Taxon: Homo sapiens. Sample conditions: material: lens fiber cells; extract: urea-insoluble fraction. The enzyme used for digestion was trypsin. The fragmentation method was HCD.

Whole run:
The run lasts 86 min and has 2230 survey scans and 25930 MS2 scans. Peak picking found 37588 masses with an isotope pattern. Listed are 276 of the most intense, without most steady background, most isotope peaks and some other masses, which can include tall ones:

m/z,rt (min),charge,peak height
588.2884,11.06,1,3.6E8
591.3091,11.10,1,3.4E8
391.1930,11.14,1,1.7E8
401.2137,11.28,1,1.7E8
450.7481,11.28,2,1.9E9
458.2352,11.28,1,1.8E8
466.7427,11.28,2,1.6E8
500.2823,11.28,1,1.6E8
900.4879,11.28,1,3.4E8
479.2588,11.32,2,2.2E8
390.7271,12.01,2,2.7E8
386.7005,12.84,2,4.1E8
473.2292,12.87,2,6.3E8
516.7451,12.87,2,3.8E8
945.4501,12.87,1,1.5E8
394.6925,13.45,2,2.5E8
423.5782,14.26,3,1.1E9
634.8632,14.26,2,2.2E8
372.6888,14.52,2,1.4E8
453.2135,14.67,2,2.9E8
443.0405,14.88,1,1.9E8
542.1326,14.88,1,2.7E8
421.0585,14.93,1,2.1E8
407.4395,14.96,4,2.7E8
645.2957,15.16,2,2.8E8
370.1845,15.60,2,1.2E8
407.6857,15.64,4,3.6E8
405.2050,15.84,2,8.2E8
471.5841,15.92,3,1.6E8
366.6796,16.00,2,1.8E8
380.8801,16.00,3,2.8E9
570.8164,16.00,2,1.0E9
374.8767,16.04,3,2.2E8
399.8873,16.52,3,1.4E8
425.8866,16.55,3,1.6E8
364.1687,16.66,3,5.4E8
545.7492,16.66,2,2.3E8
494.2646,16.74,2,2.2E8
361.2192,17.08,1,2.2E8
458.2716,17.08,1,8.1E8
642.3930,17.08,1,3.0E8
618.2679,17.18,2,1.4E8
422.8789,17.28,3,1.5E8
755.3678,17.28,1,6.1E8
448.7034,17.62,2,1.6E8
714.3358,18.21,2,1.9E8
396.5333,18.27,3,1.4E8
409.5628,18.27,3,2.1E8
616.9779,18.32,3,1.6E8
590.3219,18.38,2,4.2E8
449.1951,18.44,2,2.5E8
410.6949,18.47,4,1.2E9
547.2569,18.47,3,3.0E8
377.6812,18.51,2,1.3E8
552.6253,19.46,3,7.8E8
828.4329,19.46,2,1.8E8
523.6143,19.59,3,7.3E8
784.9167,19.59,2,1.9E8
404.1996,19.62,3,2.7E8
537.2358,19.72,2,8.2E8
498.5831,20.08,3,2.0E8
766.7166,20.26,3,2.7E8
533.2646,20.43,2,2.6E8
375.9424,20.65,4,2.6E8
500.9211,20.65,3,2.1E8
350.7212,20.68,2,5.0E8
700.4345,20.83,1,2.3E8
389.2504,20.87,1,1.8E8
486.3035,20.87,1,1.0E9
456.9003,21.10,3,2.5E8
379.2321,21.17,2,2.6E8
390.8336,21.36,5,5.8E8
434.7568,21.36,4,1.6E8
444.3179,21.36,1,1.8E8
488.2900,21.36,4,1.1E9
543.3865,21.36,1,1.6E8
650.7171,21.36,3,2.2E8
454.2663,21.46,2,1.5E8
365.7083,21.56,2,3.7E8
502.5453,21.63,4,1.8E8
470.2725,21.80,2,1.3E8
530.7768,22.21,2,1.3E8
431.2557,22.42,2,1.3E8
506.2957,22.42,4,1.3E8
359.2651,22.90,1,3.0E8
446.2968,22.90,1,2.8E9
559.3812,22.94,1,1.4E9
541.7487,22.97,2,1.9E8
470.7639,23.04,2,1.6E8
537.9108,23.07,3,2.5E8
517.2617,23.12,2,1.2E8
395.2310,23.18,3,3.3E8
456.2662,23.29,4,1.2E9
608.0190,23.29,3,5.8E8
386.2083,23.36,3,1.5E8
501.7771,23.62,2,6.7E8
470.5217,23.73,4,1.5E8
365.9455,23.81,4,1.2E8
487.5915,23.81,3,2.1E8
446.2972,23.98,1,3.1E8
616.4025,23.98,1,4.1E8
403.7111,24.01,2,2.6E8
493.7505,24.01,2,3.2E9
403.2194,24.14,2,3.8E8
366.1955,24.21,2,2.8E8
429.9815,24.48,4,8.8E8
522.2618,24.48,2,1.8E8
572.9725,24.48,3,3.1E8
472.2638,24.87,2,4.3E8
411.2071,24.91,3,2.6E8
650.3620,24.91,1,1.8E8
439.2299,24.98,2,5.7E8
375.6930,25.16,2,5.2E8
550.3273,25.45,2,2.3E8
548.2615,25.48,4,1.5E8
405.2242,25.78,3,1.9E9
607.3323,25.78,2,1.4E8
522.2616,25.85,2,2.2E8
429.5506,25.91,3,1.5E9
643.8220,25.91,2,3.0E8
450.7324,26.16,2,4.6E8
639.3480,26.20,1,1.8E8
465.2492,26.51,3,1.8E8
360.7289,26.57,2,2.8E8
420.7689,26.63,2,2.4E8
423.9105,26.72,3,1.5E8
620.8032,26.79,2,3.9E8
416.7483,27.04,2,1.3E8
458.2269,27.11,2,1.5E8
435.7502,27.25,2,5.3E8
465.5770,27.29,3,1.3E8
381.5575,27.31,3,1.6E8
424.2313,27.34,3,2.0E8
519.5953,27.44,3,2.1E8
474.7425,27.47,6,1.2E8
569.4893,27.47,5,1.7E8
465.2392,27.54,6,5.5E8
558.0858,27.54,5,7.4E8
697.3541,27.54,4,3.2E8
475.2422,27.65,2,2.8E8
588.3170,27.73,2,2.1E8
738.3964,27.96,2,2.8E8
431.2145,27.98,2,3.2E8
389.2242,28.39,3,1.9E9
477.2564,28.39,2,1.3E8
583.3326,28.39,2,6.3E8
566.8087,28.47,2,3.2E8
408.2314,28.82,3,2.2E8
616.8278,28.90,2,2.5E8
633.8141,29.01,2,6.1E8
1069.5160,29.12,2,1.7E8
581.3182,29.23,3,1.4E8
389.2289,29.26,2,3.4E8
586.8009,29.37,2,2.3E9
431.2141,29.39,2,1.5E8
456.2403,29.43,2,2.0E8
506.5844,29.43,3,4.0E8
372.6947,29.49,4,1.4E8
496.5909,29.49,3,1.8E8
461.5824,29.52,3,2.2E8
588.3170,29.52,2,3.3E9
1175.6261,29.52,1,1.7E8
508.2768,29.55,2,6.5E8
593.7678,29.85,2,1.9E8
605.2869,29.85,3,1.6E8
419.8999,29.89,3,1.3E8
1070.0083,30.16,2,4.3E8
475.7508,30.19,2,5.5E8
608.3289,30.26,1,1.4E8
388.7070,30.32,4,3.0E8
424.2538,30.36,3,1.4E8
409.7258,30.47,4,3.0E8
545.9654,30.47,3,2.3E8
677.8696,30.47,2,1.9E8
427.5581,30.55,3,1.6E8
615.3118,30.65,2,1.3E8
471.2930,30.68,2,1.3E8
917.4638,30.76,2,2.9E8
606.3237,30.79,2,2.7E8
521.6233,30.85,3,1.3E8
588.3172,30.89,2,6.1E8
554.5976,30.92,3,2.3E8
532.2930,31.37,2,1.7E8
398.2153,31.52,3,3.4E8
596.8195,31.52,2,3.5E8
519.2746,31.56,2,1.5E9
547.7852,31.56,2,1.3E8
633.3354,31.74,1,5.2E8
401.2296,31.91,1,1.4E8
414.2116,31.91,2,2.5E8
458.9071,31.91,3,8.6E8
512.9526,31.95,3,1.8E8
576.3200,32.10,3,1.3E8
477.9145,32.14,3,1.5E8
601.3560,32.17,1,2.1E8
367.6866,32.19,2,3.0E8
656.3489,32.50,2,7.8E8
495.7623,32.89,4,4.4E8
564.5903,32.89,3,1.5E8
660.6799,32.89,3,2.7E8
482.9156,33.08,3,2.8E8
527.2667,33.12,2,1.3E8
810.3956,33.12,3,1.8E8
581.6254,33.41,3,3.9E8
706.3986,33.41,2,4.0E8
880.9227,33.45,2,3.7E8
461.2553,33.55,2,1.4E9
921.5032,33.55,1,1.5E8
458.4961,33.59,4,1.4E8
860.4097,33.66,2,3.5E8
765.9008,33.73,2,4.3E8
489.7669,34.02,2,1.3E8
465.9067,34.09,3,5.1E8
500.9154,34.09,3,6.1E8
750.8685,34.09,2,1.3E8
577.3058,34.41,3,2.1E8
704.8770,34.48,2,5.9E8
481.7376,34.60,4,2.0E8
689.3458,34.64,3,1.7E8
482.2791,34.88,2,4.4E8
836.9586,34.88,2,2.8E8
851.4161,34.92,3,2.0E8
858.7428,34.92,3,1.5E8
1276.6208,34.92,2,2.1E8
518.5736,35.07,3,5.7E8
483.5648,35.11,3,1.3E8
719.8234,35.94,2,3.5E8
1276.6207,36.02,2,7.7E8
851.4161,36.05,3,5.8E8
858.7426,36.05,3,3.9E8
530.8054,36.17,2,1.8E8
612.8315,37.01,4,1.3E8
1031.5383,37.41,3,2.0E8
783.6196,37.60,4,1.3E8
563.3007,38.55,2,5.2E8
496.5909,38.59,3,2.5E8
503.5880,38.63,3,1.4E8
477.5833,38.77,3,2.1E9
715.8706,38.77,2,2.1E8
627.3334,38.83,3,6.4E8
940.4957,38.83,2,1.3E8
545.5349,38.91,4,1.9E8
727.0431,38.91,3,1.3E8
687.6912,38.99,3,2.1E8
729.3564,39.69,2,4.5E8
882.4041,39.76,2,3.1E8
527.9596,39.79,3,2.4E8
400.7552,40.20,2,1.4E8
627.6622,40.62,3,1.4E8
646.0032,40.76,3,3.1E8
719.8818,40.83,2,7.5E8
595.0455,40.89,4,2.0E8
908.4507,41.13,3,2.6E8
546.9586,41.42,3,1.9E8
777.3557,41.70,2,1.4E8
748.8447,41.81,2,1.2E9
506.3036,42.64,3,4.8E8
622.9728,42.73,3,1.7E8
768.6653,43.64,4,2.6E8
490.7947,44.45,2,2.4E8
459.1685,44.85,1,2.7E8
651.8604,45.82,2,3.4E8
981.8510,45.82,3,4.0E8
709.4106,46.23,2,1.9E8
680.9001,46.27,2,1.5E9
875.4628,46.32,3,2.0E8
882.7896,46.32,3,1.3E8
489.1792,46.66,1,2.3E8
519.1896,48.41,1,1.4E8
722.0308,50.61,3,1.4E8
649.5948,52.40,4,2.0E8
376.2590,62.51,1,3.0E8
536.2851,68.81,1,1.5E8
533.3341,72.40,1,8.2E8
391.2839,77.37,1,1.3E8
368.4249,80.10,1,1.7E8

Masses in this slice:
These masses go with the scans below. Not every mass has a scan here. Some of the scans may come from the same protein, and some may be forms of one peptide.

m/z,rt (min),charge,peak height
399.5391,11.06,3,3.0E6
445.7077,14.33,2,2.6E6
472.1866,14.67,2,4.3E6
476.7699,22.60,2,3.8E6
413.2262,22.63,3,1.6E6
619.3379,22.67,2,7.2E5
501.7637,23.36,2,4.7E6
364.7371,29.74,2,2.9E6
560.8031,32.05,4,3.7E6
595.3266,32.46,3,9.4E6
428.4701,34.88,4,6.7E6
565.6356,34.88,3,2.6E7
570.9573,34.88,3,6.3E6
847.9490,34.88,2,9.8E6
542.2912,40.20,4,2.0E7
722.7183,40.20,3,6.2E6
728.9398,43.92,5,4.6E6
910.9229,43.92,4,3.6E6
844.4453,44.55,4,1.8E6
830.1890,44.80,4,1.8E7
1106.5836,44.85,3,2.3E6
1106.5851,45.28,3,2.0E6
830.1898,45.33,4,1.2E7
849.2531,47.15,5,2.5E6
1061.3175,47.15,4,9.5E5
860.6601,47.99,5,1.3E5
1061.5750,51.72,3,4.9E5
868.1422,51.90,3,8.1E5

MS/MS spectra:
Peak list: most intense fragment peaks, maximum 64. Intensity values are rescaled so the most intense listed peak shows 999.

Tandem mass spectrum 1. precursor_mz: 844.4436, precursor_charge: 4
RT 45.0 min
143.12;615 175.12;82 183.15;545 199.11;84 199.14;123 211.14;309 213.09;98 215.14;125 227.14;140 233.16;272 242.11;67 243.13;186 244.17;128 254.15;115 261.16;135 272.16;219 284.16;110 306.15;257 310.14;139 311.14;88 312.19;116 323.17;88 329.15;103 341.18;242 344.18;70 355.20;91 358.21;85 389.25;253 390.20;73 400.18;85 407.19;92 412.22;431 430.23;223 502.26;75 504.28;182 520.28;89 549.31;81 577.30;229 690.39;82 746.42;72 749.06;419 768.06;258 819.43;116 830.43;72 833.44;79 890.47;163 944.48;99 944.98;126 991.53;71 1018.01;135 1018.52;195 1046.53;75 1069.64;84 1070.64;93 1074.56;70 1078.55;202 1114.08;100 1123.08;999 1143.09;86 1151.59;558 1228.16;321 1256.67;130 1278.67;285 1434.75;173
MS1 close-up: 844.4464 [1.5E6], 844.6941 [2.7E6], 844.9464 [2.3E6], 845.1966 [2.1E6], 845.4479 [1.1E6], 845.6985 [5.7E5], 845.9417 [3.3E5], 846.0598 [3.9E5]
Ion assignments:
  175.12 y1+
  389.25 y3+
  504.28 y4+
  746.42 y7+
  833.44 y8+
  890.47 y9+
  991.53 y10+
  1078.55 y11+
  1278.67 y13+
  1434.75 y15+
  944.48 y19++
  1018.01 y20++
  1074.56 y21++
  1123.08 y22++
  749.06 y22+++
  1228.16 y24++
  272.16 b2+
  430.23 b4+
  577.30 b5+
  690.39 b6+
  819.43 b7+
  1114.08 y22-H2O++
  254.15 b2-H2O+
  341.18 b3-H2O+
  412.22 b4-H2O+
  143.12 a1+
  244.17 a2+
  549.31 a5+
  183.15 internal PI-CO
  199.11 internal TP
  211.14 internal PI
  215.14 internal LT
  233.16 internal FI-CO
  243.13 internal IE
  261.16 internal FI
  306.15 internal SAF
  312.19 internal TPI
  344.18 internal IET
  358.21 internal PLF
  390.20 internal FIE
  407.19 internal TSAF
  944.98 y19++ 13C
  1018.52 y20++ 13C
Proposed peptide: (+57.02)-LTSAFIETPIPLFTQSHGVSLSTGSGGKDLTR
Assignment confidence: 0.75

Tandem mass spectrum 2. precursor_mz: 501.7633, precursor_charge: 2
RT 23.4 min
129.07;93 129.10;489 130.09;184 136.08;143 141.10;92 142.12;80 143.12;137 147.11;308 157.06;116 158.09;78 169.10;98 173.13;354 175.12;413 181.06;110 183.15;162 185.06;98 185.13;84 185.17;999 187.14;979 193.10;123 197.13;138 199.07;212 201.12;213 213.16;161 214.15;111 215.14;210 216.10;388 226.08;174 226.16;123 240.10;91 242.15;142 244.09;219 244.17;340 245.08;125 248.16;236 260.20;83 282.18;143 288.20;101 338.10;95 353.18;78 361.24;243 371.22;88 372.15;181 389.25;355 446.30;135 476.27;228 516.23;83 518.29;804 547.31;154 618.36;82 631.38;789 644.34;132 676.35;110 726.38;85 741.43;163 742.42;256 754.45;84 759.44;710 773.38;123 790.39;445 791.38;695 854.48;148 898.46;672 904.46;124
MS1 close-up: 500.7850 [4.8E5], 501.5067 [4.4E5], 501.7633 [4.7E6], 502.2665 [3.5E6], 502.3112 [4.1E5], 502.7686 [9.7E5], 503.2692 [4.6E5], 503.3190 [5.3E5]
Ion assignments:
  175.12 y1+
  288.20 y2+
  389.25 y3+
  518.29 y4+
  631.38 y5+
  759.44 y6+
  244.09 b2+
  372.15 b3+
  158.09 y1-NH3+
  741.43 y6-H2O+
  742.42 y6-NH3+
  371.22 y6-H2O++
  226.08 b2-H2O+
  216.10 a2+
Proposed peptide: NEQIETLR
Assignment confidence: 0.99

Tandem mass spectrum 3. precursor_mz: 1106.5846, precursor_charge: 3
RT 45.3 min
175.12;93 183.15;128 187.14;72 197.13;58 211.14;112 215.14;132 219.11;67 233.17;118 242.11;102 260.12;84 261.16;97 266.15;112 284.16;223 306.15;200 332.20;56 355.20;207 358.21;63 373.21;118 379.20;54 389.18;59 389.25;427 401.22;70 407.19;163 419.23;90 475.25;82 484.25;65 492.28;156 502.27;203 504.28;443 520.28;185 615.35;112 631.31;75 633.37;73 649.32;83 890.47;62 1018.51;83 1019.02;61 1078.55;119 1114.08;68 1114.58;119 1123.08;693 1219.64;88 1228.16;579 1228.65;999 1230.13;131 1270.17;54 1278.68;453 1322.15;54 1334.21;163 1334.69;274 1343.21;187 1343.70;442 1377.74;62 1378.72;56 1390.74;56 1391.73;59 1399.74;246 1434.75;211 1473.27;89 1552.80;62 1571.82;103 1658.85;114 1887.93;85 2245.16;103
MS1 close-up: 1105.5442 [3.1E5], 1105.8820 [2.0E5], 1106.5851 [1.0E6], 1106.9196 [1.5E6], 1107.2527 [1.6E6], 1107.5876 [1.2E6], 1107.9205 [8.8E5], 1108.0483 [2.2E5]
Ion assignments:
  175.12 y1+
  389.25 y3+
  504.28 y4+
  890.47 y9+
  1078.55 y11+
  1278.68 y13+
  1377.74 y14+
  1434.75 y15+
  1571.82 y16+
  1658.85 y17+
  2245.16 y22+
  1123.08 y22++
  1228.16 y24++
  1343.21 y26++
  1399.74 y27++
  1473.27 y28++
  215.14 b2+
  373.21 b4+
  520.28 b5+
  633.37 b6+
  1343.70 b27++
  1114.08 y22-H2O++
  1114.58 y22-NH3++
  1219.64 y24-NH3++
  1270.17 y25-NH3++
  1390.74 y27-H2O++
  197.13 b2-H2O+
  284.16 b3-H2O+
  355.20 b4-H2O+
  502.27 b5-H2O+
  615.35 b6-H2O+
  1334.69 b27-H2O++
  187.14 a2+
  492.28 a5+
  183.15 internal PI-CO
  211.14 internal PI
  219.11 internal AF
  233.17 internal FI-CO
  242.11 internal TSA-H2O
  260.12 internal TSA
  261.16 internal FI
  306.15 internal SAF
  332.20 internal AFI
  358.21 internal PLF
  407.19 internal TSAF
  419.23 internal SAFI
  1228.65 y24++ 13C
Proposed peptide: LTSAFIETPIPLFTQSHGVSLSTGSGGKDLTR
Assignment confidence: 0.99

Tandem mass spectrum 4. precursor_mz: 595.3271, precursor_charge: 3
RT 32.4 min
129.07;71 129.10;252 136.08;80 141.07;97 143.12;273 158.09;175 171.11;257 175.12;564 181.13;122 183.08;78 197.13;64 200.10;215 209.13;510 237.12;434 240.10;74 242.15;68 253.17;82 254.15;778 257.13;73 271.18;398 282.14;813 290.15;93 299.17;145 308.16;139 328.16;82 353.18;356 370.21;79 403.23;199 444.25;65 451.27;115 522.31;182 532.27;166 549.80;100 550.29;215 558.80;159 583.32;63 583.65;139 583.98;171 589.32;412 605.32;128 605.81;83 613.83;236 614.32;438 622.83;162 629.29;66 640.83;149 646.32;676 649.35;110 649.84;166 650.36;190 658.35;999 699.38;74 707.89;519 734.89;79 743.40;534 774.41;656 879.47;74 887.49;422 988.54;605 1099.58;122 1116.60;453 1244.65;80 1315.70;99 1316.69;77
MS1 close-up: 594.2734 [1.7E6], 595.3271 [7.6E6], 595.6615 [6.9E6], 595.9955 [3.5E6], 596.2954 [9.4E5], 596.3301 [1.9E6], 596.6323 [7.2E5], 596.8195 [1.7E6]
Ion assignments: -
Proposed peptide: no confident match

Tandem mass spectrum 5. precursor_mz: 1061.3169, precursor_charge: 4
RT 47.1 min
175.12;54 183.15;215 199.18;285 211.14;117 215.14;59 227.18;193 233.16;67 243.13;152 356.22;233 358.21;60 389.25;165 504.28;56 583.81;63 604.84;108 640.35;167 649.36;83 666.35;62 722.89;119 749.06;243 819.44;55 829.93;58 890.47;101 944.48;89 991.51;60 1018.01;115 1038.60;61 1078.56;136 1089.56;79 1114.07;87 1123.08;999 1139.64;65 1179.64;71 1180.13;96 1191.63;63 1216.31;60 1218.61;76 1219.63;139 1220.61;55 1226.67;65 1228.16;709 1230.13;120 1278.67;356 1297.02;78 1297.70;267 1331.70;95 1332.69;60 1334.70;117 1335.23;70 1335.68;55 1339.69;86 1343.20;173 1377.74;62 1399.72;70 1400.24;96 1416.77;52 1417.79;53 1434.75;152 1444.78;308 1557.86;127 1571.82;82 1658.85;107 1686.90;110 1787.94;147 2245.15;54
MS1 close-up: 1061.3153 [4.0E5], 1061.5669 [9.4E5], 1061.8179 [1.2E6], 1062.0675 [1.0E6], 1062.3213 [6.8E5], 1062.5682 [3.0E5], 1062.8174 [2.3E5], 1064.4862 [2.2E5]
Against scan 3, this peptide measures about 924.51 Da heavier. Recurring here: that scan's y15+, y16+, y17+, y22+, y22++, y24++, y26++ and y27++. Moved by the same mass: scan 3's b2+ to 1139.64 (b10+ here), b4+ to 1297.70 (b12+ here), b5+ to 1444.78 (b13+ here), b6+ to 1557.86 (b14+ here).
Ion assignments:
  175.12 y1+
  389.25 y3+
  504.28 y4+
  890.47 y9+
  991.51 y10+
  1078.56 y11+
  1191.63 y12+
  1278.67 y13+
  1377.74 y14+
  1434.75 y15+
  1571.82 y16+
  1658.85 y17+
  829.93 y17++
  944.48 y19++
  1018.01 y20++
  2245.15 y22+
  1123.08 y22++
  749.06 y22+++
  1179.64 y23++
  1228.16 y24++
  1343.20 y26++
  1399.72 y27++
  227.18 b2+
  356.22 b3+
  1038.60 b9+
  1139.64 b10+
  1226.67 b11+
  1297.70 b12+
  649.36 b12++
  1444.78 b13+
  722.89 b13++
  1557.86 b14+
  1686.90 b15+
  1787.94 b16+
  1114.07 y22-H2O++
  1219.63 y24-NH3++
  1334.70 y26-NH3++
  604.84 b11-H2O++
  640.35 b12-H2O++
  199.18 a2+
  183.15 internal PI-CO
  211.14 internal PI
  215.14 internal LT
  243.13 internal IE
  358.21 internal PLF
Proposed peptide: IIEIEGNRLTSAFIETPIPLFTQSHGVSLSTGSGGKDLTR
Assignment confidence: 0.99

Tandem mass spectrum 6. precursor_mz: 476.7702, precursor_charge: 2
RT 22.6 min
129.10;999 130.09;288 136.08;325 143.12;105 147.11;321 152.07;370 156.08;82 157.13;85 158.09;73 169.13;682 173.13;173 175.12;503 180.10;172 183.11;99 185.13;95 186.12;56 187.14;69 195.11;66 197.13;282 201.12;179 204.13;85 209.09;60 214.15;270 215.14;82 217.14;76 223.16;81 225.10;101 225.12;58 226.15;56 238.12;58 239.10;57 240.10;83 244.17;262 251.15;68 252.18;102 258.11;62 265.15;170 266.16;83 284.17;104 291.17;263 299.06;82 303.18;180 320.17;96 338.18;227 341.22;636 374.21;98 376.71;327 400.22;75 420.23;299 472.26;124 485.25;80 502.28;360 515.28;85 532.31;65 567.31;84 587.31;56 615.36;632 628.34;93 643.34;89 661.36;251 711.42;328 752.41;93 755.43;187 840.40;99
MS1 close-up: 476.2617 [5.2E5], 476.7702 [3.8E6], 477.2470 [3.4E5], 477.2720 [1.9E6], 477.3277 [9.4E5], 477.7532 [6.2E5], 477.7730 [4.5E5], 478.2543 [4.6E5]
Ion assignments:
  175.12 y1+
  303.18 y2+
  374.21 y3+
  502.28 y4+
  615.36 y5+
  376.71 y6++
  420.23 y7++
  201.12 b2+
  338.18 b3+
  158.09 y1-NH3+
  485.25 y4-NH3+
  183.11 b2-H2O+
  320.17 b3-H2O+
  173.13 a2+
Proposed peptide: LSHLQAQR
Assignment confidence: 0.99

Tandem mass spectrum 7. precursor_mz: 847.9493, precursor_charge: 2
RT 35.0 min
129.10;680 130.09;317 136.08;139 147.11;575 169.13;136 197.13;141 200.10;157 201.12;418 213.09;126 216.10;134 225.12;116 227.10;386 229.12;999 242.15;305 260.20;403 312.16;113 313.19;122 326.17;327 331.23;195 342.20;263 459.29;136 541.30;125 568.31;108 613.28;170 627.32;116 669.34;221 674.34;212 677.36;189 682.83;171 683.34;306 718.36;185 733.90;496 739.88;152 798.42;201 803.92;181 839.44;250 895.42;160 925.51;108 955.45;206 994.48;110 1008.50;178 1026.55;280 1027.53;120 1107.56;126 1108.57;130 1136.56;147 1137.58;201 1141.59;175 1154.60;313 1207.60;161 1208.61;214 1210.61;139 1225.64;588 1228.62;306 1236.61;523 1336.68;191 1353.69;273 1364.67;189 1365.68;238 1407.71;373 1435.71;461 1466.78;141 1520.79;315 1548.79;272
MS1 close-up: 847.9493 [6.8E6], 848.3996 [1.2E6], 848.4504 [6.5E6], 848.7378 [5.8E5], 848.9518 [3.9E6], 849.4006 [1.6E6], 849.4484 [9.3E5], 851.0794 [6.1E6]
Ion assignments: -
Proposed peptide: unassigned

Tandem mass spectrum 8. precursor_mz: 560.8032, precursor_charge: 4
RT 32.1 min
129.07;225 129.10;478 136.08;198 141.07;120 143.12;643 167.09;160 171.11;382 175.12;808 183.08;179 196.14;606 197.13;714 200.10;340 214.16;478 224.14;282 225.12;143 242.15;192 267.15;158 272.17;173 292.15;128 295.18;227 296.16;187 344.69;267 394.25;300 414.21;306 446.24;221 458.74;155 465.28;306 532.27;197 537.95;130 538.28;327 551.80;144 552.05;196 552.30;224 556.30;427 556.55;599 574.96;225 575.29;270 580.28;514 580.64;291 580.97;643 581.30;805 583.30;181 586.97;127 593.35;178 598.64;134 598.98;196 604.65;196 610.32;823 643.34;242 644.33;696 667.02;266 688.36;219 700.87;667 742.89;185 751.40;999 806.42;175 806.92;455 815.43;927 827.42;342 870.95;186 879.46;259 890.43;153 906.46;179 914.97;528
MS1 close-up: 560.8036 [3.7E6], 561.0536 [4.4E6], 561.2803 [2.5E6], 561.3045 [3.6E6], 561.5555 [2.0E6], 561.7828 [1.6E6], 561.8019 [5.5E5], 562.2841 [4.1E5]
Ion assignments:
  175.12 y1+
  532.27 y3+
  688.36 y4+
  344.69 y4++
  458.74 y6++
  580.28 y8++
  644.33 y9++
  700.87 y10++
  751.40 y11++
  815.43 y12++
  879.46 y13++
  914.97 y14++
  610.32 y14+++
  643.34 y15+++
  667.02 y16+++
  242.15 b2+
  742.89 y11-NH3++
  806.42 y12-H2O++
  806.92 y12-NH3++
  870.95 y13-NH3++
  906.46 y14-NH3++
  224.14 b2-H2O+
  225.12 b2-NH3+
  295.18 b3-H2O+
  296.16 b3-NH3+
  394.25 b4-H2O+
  465.28 b5-H2O+
  214.16 a2+
  556.30 precursor-H2O++++
  556.55 precursor-NH3++++
  143.12 internal AV-CO
  171.11 internal AV
  200.10 internal AQ
  136.08 Imm-Y
Proposed peptide: QLAVAQQTLKNELDRYH(+57.02)R
Assignment confidence: 0.70

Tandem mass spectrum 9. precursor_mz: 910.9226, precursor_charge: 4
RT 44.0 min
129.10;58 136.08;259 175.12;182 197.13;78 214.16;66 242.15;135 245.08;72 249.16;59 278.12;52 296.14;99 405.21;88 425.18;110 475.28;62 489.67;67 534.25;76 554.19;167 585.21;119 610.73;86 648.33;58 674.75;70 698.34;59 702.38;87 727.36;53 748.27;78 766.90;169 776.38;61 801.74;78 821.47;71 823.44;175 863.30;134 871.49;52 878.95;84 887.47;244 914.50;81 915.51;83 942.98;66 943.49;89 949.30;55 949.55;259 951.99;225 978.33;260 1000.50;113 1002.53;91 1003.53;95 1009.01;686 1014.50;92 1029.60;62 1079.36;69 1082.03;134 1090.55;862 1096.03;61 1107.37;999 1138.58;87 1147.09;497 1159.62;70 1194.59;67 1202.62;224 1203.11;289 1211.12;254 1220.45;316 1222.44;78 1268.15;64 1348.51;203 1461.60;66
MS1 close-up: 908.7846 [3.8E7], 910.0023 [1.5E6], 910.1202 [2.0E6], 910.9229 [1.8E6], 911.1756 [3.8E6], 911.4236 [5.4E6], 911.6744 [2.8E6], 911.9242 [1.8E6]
Ion assignments:
  175.12 y1+
  405.21 y3+
  534.25 y4+
  776.38 y6+
  702.38 y11++
  766.90 y12++
  823.44 y13++
  887.47 y14++
  951.99 y15++
  1009.01 y16++
  1090.55 y17++
  727.36 y17+++
  1147.09 y18++
  1211.12 y19++
  296.14 b3+
  425.18 b4+
  585.21 b5+
  748.27 b6+
  863.30 b7+
  978.33 b8+
  489.67 b8++
  1107.37 b9+
  554.19 b9++
  1220.45 b10+
  610.73 b10++
  1348.51 b11+
  674.75 b11++
  1461.60 b12+
  878.95 y14-NH3++
  942.98 y15-H2O++
  1000.50 y16-NH3++
  1082.03 y17-NH3++
  1138.58 y18-NH3++
  214.16 internal IQ-CO
  242.15 internal IQ
  245.08 internal DE
  136.08 Imm-Y
Proposed peptide: SAHEC(+57.02)YDDEIQLYNEQIETLRKEIEETER
Assignment confidence: 0.99

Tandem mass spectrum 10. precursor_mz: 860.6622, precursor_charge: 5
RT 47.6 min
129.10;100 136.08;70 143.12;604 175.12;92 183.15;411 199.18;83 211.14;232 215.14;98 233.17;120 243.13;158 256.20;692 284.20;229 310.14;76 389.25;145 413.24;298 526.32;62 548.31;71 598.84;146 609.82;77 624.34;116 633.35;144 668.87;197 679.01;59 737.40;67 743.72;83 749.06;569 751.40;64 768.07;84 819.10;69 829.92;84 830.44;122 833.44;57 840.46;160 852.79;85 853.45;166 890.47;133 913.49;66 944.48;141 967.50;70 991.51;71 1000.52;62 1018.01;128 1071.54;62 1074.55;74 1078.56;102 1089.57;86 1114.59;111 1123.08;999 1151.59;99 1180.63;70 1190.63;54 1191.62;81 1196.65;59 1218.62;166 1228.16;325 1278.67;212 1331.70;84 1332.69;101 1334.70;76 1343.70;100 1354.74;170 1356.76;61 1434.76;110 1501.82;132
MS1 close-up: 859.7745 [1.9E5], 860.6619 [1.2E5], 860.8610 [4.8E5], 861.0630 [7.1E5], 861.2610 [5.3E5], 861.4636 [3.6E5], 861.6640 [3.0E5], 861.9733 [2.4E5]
Relative to scan 5, the neutral mass is about 57.04 Da heavier. Recurring here: that scan's y13+, y15+, y17++, y19++, y20++, y22++, y22+++ and y24++. Shifted by that mass, divided by the ion's charge: scan 5's b10+ to 1196.65, b12+ to 1354.74, b13+ to 1501.82, b13++ to 751.40.
Ion assignments:
  175.12 y1+
  389.25 y3+
  833.44 y8+
  890.47 y9+
  991.51 y10+
  1078.56 y11+
  1191.62 y12+
  1278.67 y13+
  1434.76 y15+
  829.92 y17++
  944.48 y19++
  1018.01 y20++
  679.01 y20+++
  1074.55 y21++
  1123.08 y22++
  749.06 y22+++
  1228.16 y24++
  819.10 y24+++
  852.79 y25+++
  284.20 b2+
  413.24 b3+
  526.32 b4+
  548.31 b9++
  1196.65 b10+
  598.84 b10++
  1354.74 b12+
  1501.82 b13+
  751.40 b13++
  1114.59 y22-NH3++
  1334.70 y26-NH3++
  633.35 b11-H2O++
  668.87 b12-H2O++
  143.12 a1+
  256.20 a2+
  183.15 internal PI-CO
  211.14 internal PI
  215.14 internal LT
  243.13 internal IE
Proposed peptide: (+57.02)-IIEIEGNRLTSAFIETPIPLFTQSHGVSLSTGSGGKDLTR
Assignment confidence: 0.70

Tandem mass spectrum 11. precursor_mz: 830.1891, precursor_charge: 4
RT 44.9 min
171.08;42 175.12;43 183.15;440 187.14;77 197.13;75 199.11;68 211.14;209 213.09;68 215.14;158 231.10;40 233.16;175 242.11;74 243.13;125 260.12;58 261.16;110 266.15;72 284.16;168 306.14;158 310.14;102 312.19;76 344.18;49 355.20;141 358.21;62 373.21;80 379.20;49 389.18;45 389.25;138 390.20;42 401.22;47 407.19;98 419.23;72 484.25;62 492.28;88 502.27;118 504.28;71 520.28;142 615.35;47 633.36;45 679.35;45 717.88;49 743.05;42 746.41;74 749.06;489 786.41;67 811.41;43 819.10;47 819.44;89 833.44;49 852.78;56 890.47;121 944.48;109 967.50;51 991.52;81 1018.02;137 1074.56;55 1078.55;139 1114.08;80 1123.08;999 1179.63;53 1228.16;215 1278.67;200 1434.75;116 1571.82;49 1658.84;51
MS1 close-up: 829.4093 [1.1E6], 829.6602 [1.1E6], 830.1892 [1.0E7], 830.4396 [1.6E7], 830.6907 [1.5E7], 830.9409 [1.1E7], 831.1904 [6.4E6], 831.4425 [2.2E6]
Same neutral mass as scan 3, in a different charge state and at about the same time. The peaks in common include that scan's y9+, y11+, y13+, y15+, y16+, y17+, y22++ and y24++.
Ion assignments:
  175.12 y1+
  389.25 y3+
  504.28 y4+
  746.41 y7+
  833.44 y8+
  890.47 y9+
  991.52 y10+
  1078.55 y11+
  1278.67 y13+
  1434.75 y15+
  717.88 y15++
  1571.82 y16+
  786.41 y16++
  1658.84 y17+
  944.48 y19++
  1018.02 y20++
  1074.56 y21++
  1123.08 y22++
  749.06 y22+++
  1179.63 y23++
  1228.16 y24++
  819.10 y24+++
  852.78 y25+++
  215.14 b2+
  373.21 b4+
  520.28 b5+
  633.36 b6+
  1114.08 y22-H2O++
  197.13 b2-H2O+
  284.16 b3-H2O+
  355.20 b4-H2O+
  502.27 b5-H2O+
  615.35 b6-H2O+
  187.14 a2+
  492.28 a5+
  183.15 internal PI-CO
  199.11 internal TP
  211.14 internal PI
  213.09 internal ET-H2O
  231.10 internal ET
  233.16 internal FI-CO
  242.11 internal TSA-H2O
  243.13 internal IE
  260.12 internal TSA
  261.16 internal FI
  306.14 internal SAF
  312.19 internal TPI
  344.18 internal IET
  358.21 internal PLF
  390.20 internal FIE
  407.19 internal TSAF
  419.23 internal SAFI
  819.44 y24+++ 13C
Proposed peptide: LTSAFIETPIPLFTQSHGVSLSTGSGGKDLTR
Assignment confidence: 0.99

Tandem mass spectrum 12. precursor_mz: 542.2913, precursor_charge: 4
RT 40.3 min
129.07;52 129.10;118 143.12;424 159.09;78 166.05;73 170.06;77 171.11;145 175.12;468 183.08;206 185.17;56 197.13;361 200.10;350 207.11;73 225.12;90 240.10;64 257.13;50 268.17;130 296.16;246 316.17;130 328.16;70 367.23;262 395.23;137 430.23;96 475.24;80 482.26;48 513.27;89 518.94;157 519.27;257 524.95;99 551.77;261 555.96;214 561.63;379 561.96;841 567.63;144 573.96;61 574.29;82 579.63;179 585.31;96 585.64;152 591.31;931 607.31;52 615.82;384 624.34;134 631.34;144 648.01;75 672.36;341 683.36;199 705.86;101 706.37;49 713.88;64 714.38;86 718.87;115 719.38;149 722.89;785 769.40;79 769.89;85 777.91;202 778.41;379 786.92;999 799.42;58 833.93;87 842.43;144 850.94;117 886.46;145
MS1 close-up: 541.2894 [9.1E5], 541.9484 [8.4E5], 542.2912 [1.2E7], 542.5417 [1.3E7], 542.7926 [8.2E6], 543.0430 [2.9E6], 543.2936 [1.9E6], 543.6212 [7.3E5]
Ion assignments:
  175.12 y1+
  475.24 y3+
  631.34 y4+
  316.17 y4++
  430.23 y6++
  551.77 y8++
  615.82 y9++
  672.36 y10++
  722.89 y11++
  482.26 y11+++
  786.92 y12++
  524.95 y12+++
  850.94 y13++
  567.63 y13+++
  886.46 y14++
  591.31 y14+++
  624.34 y15+++
  648.01 y16+++
  225.12 b2+
  296.16 b3+
  395.23 b4+
  842.43 y6-NH3+
  607.31 y9-NH3++
  713.88 y11-H2O++
  714.38 y11-NH3++
  777.91 y12-H2O++
  778.41 y12-NH3++
  207.11 b2-H2O+
  197.13 a2+
  268.17 a3+
  367.23 a4+
  143.12 internal AV-CO
  171.11 internal AV
  200.10 internal AQ
  257.13 internal QQ
  328.16 internal AQQ
Proposed peptide: (-17.03)-QLAVAQQTLKNELDRYHR
Assignment confidence: 0.99

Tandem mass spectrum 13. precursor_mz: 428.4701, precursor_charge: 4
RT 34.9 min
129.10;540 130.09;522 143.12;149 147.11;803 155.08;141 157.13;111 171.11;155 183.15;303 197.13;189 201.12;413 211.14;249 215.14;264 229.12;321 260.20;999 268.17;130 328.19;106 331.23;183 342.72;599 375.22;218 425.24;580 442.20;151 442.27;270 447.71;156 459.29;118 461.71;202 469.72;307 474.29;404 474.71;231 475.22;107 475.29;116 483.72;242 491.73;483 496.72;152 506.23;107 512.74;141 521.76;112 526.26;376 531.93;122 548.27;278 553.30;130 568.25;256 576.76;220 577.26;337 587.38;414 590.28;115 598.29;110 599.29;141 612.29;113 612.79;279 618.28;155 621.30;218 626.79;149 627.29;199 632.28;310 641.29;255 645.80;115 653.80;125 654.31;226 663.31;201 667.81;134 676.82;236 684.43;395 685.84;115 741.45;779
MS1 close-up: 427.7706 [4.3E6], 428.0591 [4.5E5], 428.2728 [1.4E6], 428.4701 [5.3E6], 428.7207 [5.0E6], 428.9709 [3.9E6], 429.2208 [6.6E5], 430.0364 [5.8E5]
Ion assignments:
  147.11 y1+
  260.20 y2+
  331.23 y3+
  459.29 y4+
  521.76 y9++
  621.30 y11++
  229.12 b2+
  129.10 y1-H2O+
  130.09 y1-NH3+
  442.27 y4-NH3+
  612.79 y11-NH3++
  676.82 y12-NH3++
  201.12 a2+
Proposed peptide: VELQAQTTTLEQAIK with a calcium ion in place of two protons (+37.947 Da) (unlocalised)
Assignment confidence: 0.90

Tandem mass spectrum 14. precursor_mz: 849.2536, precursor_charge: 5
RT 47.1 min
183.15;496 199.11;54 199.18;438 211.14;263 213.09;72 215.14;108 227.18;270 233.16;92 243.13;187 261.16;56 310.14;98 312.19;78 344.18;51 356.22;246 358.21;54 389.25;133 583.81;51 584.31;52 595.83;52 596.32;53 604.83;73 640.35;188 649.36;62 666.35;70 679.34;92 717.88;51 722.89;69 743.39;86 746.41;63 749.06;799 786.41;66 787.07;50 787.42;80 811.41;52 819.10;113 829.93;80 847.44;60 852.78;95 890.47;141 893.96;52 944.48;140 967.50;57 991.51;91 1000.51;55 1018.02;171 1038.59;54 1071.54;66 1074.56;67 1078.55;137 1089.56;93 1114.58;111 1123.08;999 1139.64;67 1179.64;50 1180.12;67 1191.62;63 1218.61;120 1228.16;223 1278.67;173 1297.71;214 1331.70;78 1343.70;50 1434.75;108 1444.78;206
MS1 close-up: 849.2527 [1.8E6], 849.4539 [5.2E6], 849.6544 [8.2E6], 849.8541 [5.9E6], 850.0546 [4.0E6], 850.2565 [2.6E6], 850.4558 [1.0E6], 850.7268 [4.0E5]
Same neutral mass as scan 5, at another charge and at about the same time. The peaks in common include that scan's y13+, y15+, y17++, y19++, y20++, y22++, y22+++ and y24++.
Ion assignments:
  389.25 y3+
  746.41 y7+
  890.47 y9+
  991.51 y10+
  1078.55 y11+
  1191.62 y12+
  596.32 y12++
  1278.67 y13+
  1434.75 y15+
  717.88 y15++
  786.41 y16++
  829.93 y17++
  893.96 y18++
  944.48 y19++
  1018.02 y20++
  1074.56 y21++
  1123.08 y22++
  749.06 y22+++
  1228.16 y24++
  819.10 y24+++
  852.78 y25+++
  227.18 b2+
  356.22 b3+
  1038.59 b9+
  1139.64 b10+
  1297.71 b12+
  649.36 b12++
  1444.78 b13+
  722.89 b13++
  604.83 b11-H2O++
  640.35 b12-H2O++
  199.18 a2+
  183.15 internal PI-CO
  199.11 internal TP
  211.14 internal PI
  215.14 internal LT
  233.16 internal FI-CO
  243.13 internal IE
  261.16 internal FI
  312.19 internal TPI
  344.18 internal IET
  358.21 internal PLF
Proposed peptide: IIEIEGNRLTSAFIETPIPLFTQSHGVSLSTGSGGKDLTR
Assignment confidence: 0.99

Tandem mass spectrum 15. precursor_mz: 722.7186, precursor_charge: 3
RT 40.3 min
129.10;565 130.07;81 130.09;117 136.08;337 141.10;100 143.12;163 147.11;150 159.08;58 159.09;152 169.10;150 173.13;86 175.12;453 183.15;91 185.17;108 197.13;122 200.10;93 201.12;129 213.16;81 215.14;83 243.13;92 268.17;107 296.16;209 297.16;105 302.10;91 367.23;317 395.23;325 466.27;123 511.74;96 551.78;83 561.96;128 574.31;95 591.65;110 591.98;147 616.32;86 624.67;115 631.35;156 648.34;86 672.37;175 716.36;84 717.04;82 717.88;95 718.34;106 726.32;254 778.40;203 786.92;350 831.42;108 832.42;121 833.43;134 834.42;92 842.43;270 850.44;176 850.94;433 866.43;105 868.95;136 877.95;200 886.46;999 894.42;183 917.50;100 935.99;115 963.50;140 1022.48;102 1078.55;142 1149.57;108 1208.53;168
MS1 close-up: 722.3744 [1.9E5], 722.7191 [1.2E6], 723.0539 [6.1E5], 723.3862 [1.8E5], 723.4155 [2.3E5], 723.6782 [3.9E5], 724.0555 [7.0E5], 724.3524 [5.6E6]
Same neutral mass as scan 12, at another charge and at about the same time. The peaks in common include scan 12's b4+, y1+, y4+, y8++, y10++, y12++, y13++ and y14++.
Ion assignments:
  175.12 y1+
  631.35 y4+
  551.78 y8++
  672.37 y10++
  786.92 y12++
  850.94 y13++
  886.46 y14++
  935.99 y15++
  296.16 b3+
  395.23 b4+
  466.27 b5+
  842.43 y6-NH3+
  778.40 y12-NH3++
  877.95 y14-NH3++
  197.13 a2+
  268.17 a3+
  367.23 a4+
  717.04 precursor-NH3+++
  200.10 internal AQ
  215.14 internal TL
  243.13 internal EL
  136.08 Imm-Y
Proposed peptide: (-17.03)-QLAVAQQTLKNELDRYHR
Assignment confidence: 0.90

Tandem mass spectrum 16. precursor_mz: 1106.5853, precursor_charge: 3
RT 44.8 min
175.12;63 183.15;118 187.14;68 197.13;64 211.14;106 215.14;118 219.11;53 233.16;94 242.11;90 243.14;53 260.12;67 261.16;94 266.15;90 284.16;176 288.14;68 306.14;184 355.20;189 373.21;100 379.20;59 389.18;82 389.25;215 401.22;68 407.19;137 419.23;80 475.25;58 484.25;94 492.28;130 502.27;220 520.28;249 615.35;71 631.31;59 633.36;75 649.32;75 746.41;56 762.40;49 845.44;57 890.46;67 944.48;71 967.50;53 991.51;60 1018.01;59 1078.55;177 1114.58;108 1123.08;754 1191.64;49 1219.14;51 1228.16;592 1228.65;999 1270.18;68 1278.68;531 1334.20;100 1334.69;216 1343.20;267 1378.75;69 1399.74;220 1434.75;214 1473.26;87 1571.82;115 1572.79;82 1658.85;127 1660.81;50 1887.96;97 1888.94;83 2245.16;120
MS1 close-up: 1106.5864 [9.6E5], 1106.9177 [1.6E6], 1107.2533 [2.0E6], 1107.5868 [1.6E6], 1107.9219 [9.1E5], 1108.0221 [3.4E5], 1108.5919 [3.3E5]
The same precursor as scan 3 and at about the same time. Shared peaks include that scan's y16+, y17+, y22+, y22++, y24++, y26++, y27++ and y28++.
Ion assignments:
  175.12 y1+
  389.25 y3+
  746.41 y7+
  890.46 y9+
  991.51 y10+
  1078.55 y11+
  1191.64 y12+
  1278.68 y13+
  1434.75 y15+
  1571.82 y16+
  1658.85 y17+
  1887.96 y19+
  944.48 y19++
  1018.01 y20++
  2245.16 y22+
  1123.08 y22++
  1228.16 y24++
  1343.20 y26++
  1399.74 y27++
  1473.26 y28++
  215.14 b2+
  373.21 b4+
  520.28 b5+
  633.36 b6+
  762.40 b7+
  1114.58 y22-NH3++
  1219.14 y24-H2O++
  1334.20 y26-H2O++
  197.13 b2-H2O+
  284.16 b3-H2O+
  355.20 b4-H2O+
  502.27 b5-H2O+
  615.35 b6-H2O+
  845.44 b8-H2O+
  1334.69 b27-H2O++
  187.14 a2+
  492.28 a5+
  183.15 internal PI-CO
  211.14 internal PI
  219.11 internal AF
  233.16 internal FI-CO
  242.11 internal TSA-H2O
  243.14 internal IE
  260.12 internal TSA
  261.16 internal FI
  288.14 internal SAF-H2O
  306.14 internal SAF
  407.19 internal TSAF
  419.23 internal SAFI
  1228.65 y24++ 13C
Proposed peptide: LTSAFIETPIPLFTQSHGVSLSTGSGGKDLTR
Assignment confidence: 0.99

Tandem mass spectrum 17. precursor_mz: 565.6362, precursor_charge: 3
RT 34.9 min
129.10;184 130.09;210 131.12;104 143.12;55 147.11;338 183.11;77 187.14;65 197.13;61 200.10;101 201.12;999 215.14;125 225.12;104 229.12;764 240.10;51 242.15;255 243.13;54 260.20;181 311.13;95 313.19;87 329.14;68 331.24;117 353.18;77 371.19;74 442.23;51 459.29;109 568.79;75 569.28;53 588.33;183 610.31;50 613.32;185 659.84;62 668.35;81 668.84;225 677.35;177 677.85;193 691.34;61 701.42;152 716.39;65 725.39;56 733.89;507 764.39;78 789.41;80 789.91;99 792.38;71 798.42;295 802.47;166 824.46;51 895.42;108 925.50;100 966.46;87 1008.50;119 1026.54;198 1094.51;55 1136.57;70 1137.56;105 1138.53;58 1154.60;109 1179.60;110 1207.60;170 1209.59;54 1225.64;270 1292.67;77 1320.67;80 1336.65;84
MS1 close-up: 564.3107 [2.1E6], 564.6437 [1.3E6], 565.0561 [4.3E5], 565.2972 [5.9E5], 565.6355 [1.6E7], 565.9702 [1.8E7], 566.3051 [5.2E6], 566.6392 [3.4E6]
Ion assignments: -
Proposed peptide: no confident match

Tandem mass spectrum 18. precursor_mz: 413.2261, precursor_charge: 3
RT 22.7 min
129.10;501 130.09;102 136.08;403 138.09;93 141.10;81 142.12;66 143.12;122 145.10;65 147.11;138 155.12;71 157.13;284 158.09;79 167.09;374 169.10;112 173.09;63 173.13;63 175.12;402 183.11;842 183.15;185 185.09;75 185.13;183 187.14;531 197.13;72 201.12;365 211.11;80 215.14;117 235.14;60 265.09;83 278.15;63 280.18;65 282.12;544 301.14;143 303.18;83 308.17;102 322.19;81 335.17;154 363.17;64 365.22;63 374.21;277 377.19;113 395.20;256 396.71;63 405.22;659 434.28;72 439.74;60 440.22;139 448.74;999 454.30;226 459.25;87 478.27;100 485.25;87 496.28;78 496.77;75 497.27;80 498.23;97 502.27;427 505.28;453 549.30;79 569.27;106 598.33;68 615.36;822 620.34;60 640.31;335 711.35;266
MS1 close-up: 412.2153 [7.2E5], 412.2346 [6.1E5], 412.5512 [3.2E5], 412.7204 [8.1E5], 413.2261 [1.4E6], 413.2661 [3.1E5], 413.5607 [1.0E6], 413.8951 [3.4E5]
Against scan 6, the neutral mass is about 285.13 Da heavier. The two peak together, so the shorter may have broken off the longer in the ion source. Shared peaks include scan 6's y1+, y2+, y3+, y4+ and y5+.
Ion assignments:
  175.12 y1+
  303.18 y2+
  374.21 y3+
  502.27 y4+
  615.36 y5+
  405.22 y6++
  448.74 y7++
  505.28 y8++
  158.09 y1-NH3+
  485.25 y4-NH3+
  598.33 y5-NH3+
  396.71 y6-NH3++
  439.74 y7-H2O++
  440.22 y7-NH3++
  496.28 y8-H2O++
  496.77 y8-NH3++
  211.11 b2-H2O+
  459.25 b8-H2O++
  201.12 a2+
  280.18 internal H(+57.02)L-CO
  282.12 internal SH(+57.02)
  308.17 internal H(+57.02)L
  395.20 internal LSH(+57.02)
  497.27 y8-NH3++ 13C
Proposed peptide: EVLSH(+57.02)LQAQR
Assignment confidence: 0.90

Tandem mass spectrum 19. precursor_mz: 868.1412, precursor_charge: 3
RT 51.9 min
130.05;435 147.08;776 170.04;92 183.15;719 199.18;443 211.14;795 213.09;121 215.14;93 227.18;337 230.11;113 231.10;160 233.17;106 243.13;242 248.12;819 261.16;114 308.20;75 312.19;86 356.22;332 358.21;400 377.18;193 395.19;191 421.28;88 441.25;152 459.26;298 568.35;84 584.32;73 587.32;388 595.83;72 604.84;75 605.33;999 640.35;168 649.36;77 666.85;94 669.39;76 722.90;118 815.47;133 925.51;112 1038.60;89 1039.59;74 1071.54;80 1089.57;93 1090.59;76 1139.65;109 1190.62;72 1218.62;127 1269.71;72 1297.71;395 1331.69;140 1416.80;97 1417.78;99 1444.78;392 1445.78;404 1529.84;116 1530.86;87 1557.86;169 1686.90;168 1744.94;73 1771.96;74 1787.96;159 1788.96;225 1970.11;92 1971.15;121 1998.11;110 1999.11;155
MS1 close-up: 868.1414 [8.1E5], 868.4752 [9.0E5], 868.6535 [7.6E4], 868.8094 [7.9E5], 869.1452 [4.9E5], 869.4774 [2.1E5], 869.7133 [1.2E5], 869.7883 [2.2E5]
Relative to scan 14, the neutral mass is about 1639.83 Da lighter. Shared peaks include scan 14's b2+, b3+, b9+, b10+, b12+, b12++, b13+ and b13++.
Ion assignments:
  147.08 y1+
  248.12 y2+
  395.19 y3+
  605.33 y5+
  815.47 y7+
  227.18 b2+
  356.22 b3+
  925.51 b8+
  1038.60 b9+
  1139.65 b10+
  1297.71 b12+
  649.36 b12++
  1444.78 b13+
  722.90 b13++
  1557.86 b14+
  1686.90 b15+
  1787.96 b16+
  1998.11 b18+
  130.05 y1-NH3+
  230.11 y2-H2O+
  231.10 y2-NH3+
  377.18 y3-H2O+
  587.32 y5-H2O+
  1445.78 y13-H2O+
  604.84 b11-H2O++
  640.35 b12-H2O++
  199.18 a2+
  1269.71 a12+
  1970.11 a18+
  183.15 internal PI-CO
  211.14 internal PI
  215.14 internal LT
  233.17 internal FI-CO
  243.13 internal IE
  261.16 internal FI
  308.20 internal PIP
  312.19 internal TPI
  358.21 internal PLF
  421.28 internal PIPL
  459.26 internal PLFT
  568.35 internal PIPLF
  669.39 internal PIPLFT
  1788.96 b16+ 13C
  1999.11 b18+ 13C
Proposed peptide: IIEIEGNRLTSAFIETPIPLFTQ
Assignment confidence: 0.99

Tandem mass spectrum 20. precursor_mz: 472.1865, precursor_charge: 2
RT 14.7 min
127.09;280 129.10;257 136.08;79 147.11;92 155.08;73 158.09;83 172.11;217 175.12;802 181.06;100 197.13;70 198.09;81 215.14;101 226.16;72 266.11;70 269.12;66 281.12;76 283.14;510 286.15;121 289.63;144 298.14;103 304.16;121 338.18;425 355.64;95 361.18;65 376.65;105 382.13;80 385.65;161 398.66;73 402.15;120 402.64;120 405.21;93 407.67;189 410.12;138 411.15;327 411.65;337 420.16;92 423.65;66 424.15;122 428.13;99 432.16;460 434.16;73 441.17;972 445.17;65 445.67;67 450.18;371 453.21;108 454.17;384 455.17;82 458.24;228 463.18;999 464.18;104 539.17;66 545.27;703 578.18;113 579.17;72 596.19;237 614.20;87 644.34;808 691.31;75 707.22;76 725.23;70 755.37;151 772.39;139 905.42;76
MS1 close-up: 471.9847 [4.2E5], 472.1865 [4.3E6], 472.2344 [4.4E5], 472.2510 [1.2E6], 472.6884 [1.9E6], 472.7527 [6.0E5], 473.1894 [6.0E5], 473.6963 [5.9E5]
Ion assignments:
  175.12 y1+
  304.16 y2+
  405.21 y3+
  410.12 b3+
  539.17 b4+
  158.09 y1-NH3+
  286.15 y2-H2O+
  382.13 a3+
  463.18 precursor-H2O++
Proposed peptide: EIEETER with a calcium ion in place of two protons (+37.947 Da); the site is not settled
Assignment confidence: 0.30

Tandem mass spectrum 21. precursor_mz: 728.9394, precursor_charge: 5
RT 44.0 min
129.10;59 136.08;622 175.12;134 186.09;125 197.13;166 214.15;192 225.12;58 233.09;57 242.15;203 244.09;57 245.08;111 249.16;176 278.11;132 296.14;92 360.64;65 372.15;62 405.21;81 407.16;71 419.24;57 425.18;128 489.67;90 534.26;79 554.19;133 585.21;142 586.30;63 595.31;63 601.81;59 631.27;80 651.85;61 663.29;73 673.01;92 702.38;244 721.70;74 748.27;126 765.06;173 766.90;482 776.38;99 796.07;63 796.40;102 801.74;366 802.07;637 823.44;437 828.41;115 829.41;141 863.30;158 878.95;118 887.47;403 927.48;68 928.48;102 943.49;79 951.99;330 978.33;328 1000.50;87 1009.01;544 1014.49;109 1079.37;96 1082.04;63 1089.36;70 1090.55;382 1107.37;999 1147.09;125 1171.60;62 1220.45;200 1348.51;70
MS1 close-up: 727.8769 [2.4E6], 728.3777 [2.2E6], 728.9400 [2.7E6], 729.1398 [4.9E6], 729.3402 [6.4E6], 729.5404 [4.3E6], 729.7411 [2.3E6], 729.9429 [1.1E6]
The same neutral mass as scan 9, at another charge and at about the same time. The peaks in common include scan 9's y11++, y12++, y13++, y14++, y15++, y16++, y17++ and y18++.
Ion assignments:
  175.12 y1+
  405.21 y3+
  534.26 y4+
  663.29 y5+
  776.38 y6+
  595.31 y9++
  651.85 y10++
  702.38 y11++
  766.90 y12++
  823.44 y13++
  887.47 y14++
  951.99 y15++
  1009.01 y16++
  673.01 y16+++
  1090.55 y17++
  1147.09 y18++
  765.06 y18+++
  296.14 b3+
  425.18 b4+
  585.21 b5+
  748.27 b6+
  863.30 b7+
  978.33 b8+
  489.67 b8++
  1107.37 b9+
  554.19 b9++
  1220.45 b10+
  1348.51 b11+
  1171.60 y9-H2O+
  586.30 y9-H2O++
  878.95 y14-NH3++
  1000.50 y16-NH3++
  1082.04 y17-NH3++
  1089.36 b9-H2O+
  1079.37 a9+
  214.15 internal IQ-CO
  242.15 internal IQ
  244.09 internal NE
  245.08 internal DE
  278.11 internal YN
  372.15 internal NEQ
  407.16 internal YNE
  136.08 Imm-Y
Proposed peptide: SAHEC(+57.02)YDDEIQLYNEQIETLRKEIEETER
Assignment confidence: 0.99

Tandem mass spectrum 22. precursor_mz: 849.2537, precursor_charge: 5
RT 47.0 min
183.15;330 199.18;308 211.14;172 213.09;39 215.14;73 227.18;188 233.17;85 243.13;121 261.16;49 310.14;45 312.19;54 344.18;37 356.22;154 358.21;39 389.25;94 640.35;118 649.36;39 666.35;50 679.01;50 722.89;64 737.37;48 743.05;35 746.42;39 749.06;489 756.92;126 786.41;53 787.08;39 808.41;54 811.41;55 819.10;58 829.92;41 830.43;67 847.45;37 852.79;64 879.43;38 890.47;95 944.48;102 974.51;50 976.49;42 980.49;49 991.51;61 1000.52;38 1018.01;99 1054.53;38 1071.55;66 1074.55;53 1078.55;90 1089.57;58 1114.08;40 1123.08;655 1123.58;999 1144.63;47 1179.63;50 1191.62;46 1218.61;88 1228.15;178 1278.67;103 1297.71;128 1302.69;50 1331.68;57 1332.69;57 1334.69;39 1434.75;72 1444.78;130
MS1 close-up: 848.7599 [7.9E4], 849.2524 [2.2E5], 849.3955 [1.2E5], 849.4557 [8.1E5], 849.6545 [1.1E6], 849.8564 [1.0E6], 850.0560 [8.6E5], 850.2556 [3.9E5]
Same precursor as scan 14 and at about the same time. Shared peaks include that scan's y19++, y20++, y21++, y22++, y22+++, y24++, y24+++ and y25+++.
Ion assignments:
  389.25 y3+
  746.42 y7+
  890.47 y9+
  991.51 y10+
  1078.55 y11+
  1191.62 y12+
  1278.67 y13+
  1434.75 y15+
  786.41 y16++
  829.92 y17++
  944.48 y19++
  1018.01 y20++
  679.01 y20+++
  1074.55 y21++
  1123.08 y22++
  749.06 y22+++
  1179.63 y23++
  1228.15 y24++
  819.10 y24+++
  852.79 y25+++
  227.18 b2+
  356.22 b3+
  1297.71 b12+
  649.36 b12++
  1444.78 b13+
  722.89 b13++
  1114.08 y22-H2O++
  1334.69 y26-NH3++
  640.35 b12-H2O++
  199.18 a2+
  183.15 internal PI-CO
  211.14 internal PI
  215.14 internal LT
  233.17 internal FI-CO
  243.13 internal IE
  261.16 internal FI
  312.19 internal TPI
  344.18 internal IET
  358.21 internal PLF
  830.43 y17++ 13C
  1123.58 y22++ 13C
Proposed peptide: IIEIEGNRLTSAFIETPIPLFTQSHGVSLSTGSGGKDLTR
Assignment confidence: 0.99

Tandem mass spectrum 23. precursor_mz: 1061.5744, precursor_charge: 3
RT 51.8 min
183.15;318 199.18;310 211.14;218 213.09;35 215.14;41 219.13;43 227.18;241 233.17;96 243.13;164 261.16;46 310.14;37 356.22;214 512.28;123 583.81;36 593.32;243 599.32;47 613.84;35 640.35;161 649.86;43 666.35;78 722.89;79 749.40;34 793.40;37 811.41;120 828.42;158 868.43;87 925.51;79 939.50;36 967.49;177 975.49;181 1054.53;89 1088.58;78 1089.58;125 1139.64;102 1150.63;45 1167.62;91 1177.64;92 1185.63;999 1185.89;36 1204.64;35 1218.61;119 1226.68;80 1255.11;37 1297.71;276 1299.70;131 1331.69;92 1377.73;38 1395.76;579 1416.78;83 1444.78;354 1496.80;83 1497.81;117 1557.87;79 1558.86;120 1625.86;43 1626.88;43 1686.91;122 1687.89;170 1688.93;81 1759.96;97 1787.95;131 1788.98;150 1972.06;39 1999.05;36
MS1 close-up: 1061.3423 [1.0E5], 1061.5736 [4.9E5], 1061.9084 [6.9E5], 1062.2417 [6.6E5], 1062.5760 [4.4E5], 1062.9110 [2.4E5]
Against scan 19, this peptide measures about 580.30 Da heavier. The peaks in common include that scan's b8+, b10+, b12+, b13+, b13++, b14+, b15+ and b16+. Moved by the same mass: scan 19's y2+ to 828.42 (y8+ here), y3+ to 975.49 (y9+ here), y5+ to 1185.63 (y11+ here), y7+ to 1395.76 (y13+ here).
Ion assignments:
  219.13 y2+
  512.28 y5+
  599.32 y6+
  828.42 y8+
  975.49 y9+
  1088.58 y10+
  1185.63 y11+
  593.32 y11++
  649.86 y12++
  1395.76 y13+
  1496.80 y14+
  1625.86 y15+
  227.18 b2+
  356.22 b3+
  925.51 b8+
  1139.64 b10+
  1226.68 b11+
  613.84 b11++
  1297.71 b12+
  1444.78 b13+
  722.89 b13++
  1557.87 b14+
  1686.91 b15+
  1787.95 b16+
  1167.62 y11-H2O+
  640.35 b12-H2O++
  199.18 a2+
  1416.78 a13+
  1759.96 a16+
  183.15 internal PI-CO
  211.14 internal PI
  215.14 internal LT
  233.17 internal FI-CO
  243.13 internal IE
  261.16 internal FI
  1497.81 y14+ 13C
  1558.86 b14+ 13C
Proposed peptide: IIEIEGNRLTSAFIETPIPLFTQSHGVSL
Assignment confidence: 0.99

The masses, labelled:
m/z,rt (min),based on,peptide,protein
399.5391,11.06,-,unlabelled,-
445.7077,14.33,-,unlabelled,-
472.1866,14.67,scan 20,EIEETER with a calcium ion in place of two protons (+37.947 Da); the site is not settled (only a guess),"BFSP1, if the peptide is right"
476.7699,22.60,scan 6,LSHLQAQR,BFSP1
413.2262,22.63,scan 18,EVLSH(+57.02)LQAQR,BFSP1
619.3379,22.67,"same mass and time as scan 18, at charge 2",EVLSH(+57.02)LQAQR,BFSP1
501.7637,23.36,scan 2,NEQIETLR,BFSP1
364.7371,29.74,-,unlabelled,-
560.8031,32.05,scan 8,QLAVAQQTLKNELDRYH(+57.02)R (uncertain),"BFSP1, if the peptide is right"
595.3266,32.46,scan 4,unlabelled,-
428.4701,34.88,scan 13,"VELQAQTTTLEQAIK plus a calcium ion in place of two protons (+37.947 Da), site not determined",BFSP1
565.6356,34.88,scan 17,unlabelled,-
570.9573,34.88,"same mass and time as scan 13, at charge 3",VELQAQTTTLEQAIK with a calcium ion in place of two protons (+37.947 Da) (unlocalised),BFSP1
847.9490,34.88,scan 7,unlabelled,-
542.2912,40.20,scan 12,(-17.03)-QLAVAQQTLKNELDRYHR,BFSP1
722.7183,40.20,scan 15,(-17.03)-QLAVAQQTLKNELDRYHR,BFSP1
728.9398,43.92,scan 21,SAHEC(+57.02)YDDEIQLYNEQIETLRKEIEETER,BFSP1
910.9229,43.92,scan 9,SAHEC(+57.02)YDDEIQLYNEQIETLRKEIEETER,BFSP1
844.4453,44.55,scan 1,(+57.02)-LTSAFIETPIPLFTQSHGVSLSTGSGGKDLTR (uncertain),"BFSP1, if the peptide is right"
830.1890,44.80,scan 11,LTSAFIETPIPLFTQSHGVSLSTGSGGKDLTR,BFSP1
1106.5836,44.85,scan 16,LTSAFIETPIPLFTQSHGVSLSTGSGGKDLTR,BFSP1
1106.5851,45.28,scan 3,LTSAFIETPIPLFTQSHGVSLSTGSGGKDLTR,BFSP1
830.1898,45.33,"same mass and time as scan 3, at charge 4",LTSAFIETPIPLFTQSHGVSLSTGSGGKDLTR,BFSP1
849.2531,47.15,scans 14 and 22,IIEIEGNRLTSAFIETPIPLFTQSHGVSLSTGSGGKDLTR,BFSP1
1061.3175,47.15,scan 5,IIEIEGNRLTSAFIETPIPLFTQSHGVSLSTGSGGKDLTR,BFSP1
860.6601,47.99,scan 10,(+57.02)-IIEIEGNRLTSAFIETPIPLFTQSHGVSLSTGSGGKDLTR (uncertain),"BFSP1, if the peptide is right"
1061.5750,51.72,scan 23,IIEIEGNRLTSAFIETPIPLFTQSHGVSL,BFSP1
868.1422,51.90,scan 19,IIEIEGNRLTSAFIETPIPLFTQ,BFSP1

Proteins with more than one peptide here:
- Scans 2, 3, 5, 6, 9, 11, 12, 13, 14, 15, 16, 18, 19, 21, 22 and 23: 10 peptides of Filensin (BFSP1, Q12934). These scans cover residues 230-283 and 294-351 of its 665 residues. Scans 1, 8, 10 and 20 may belong here too.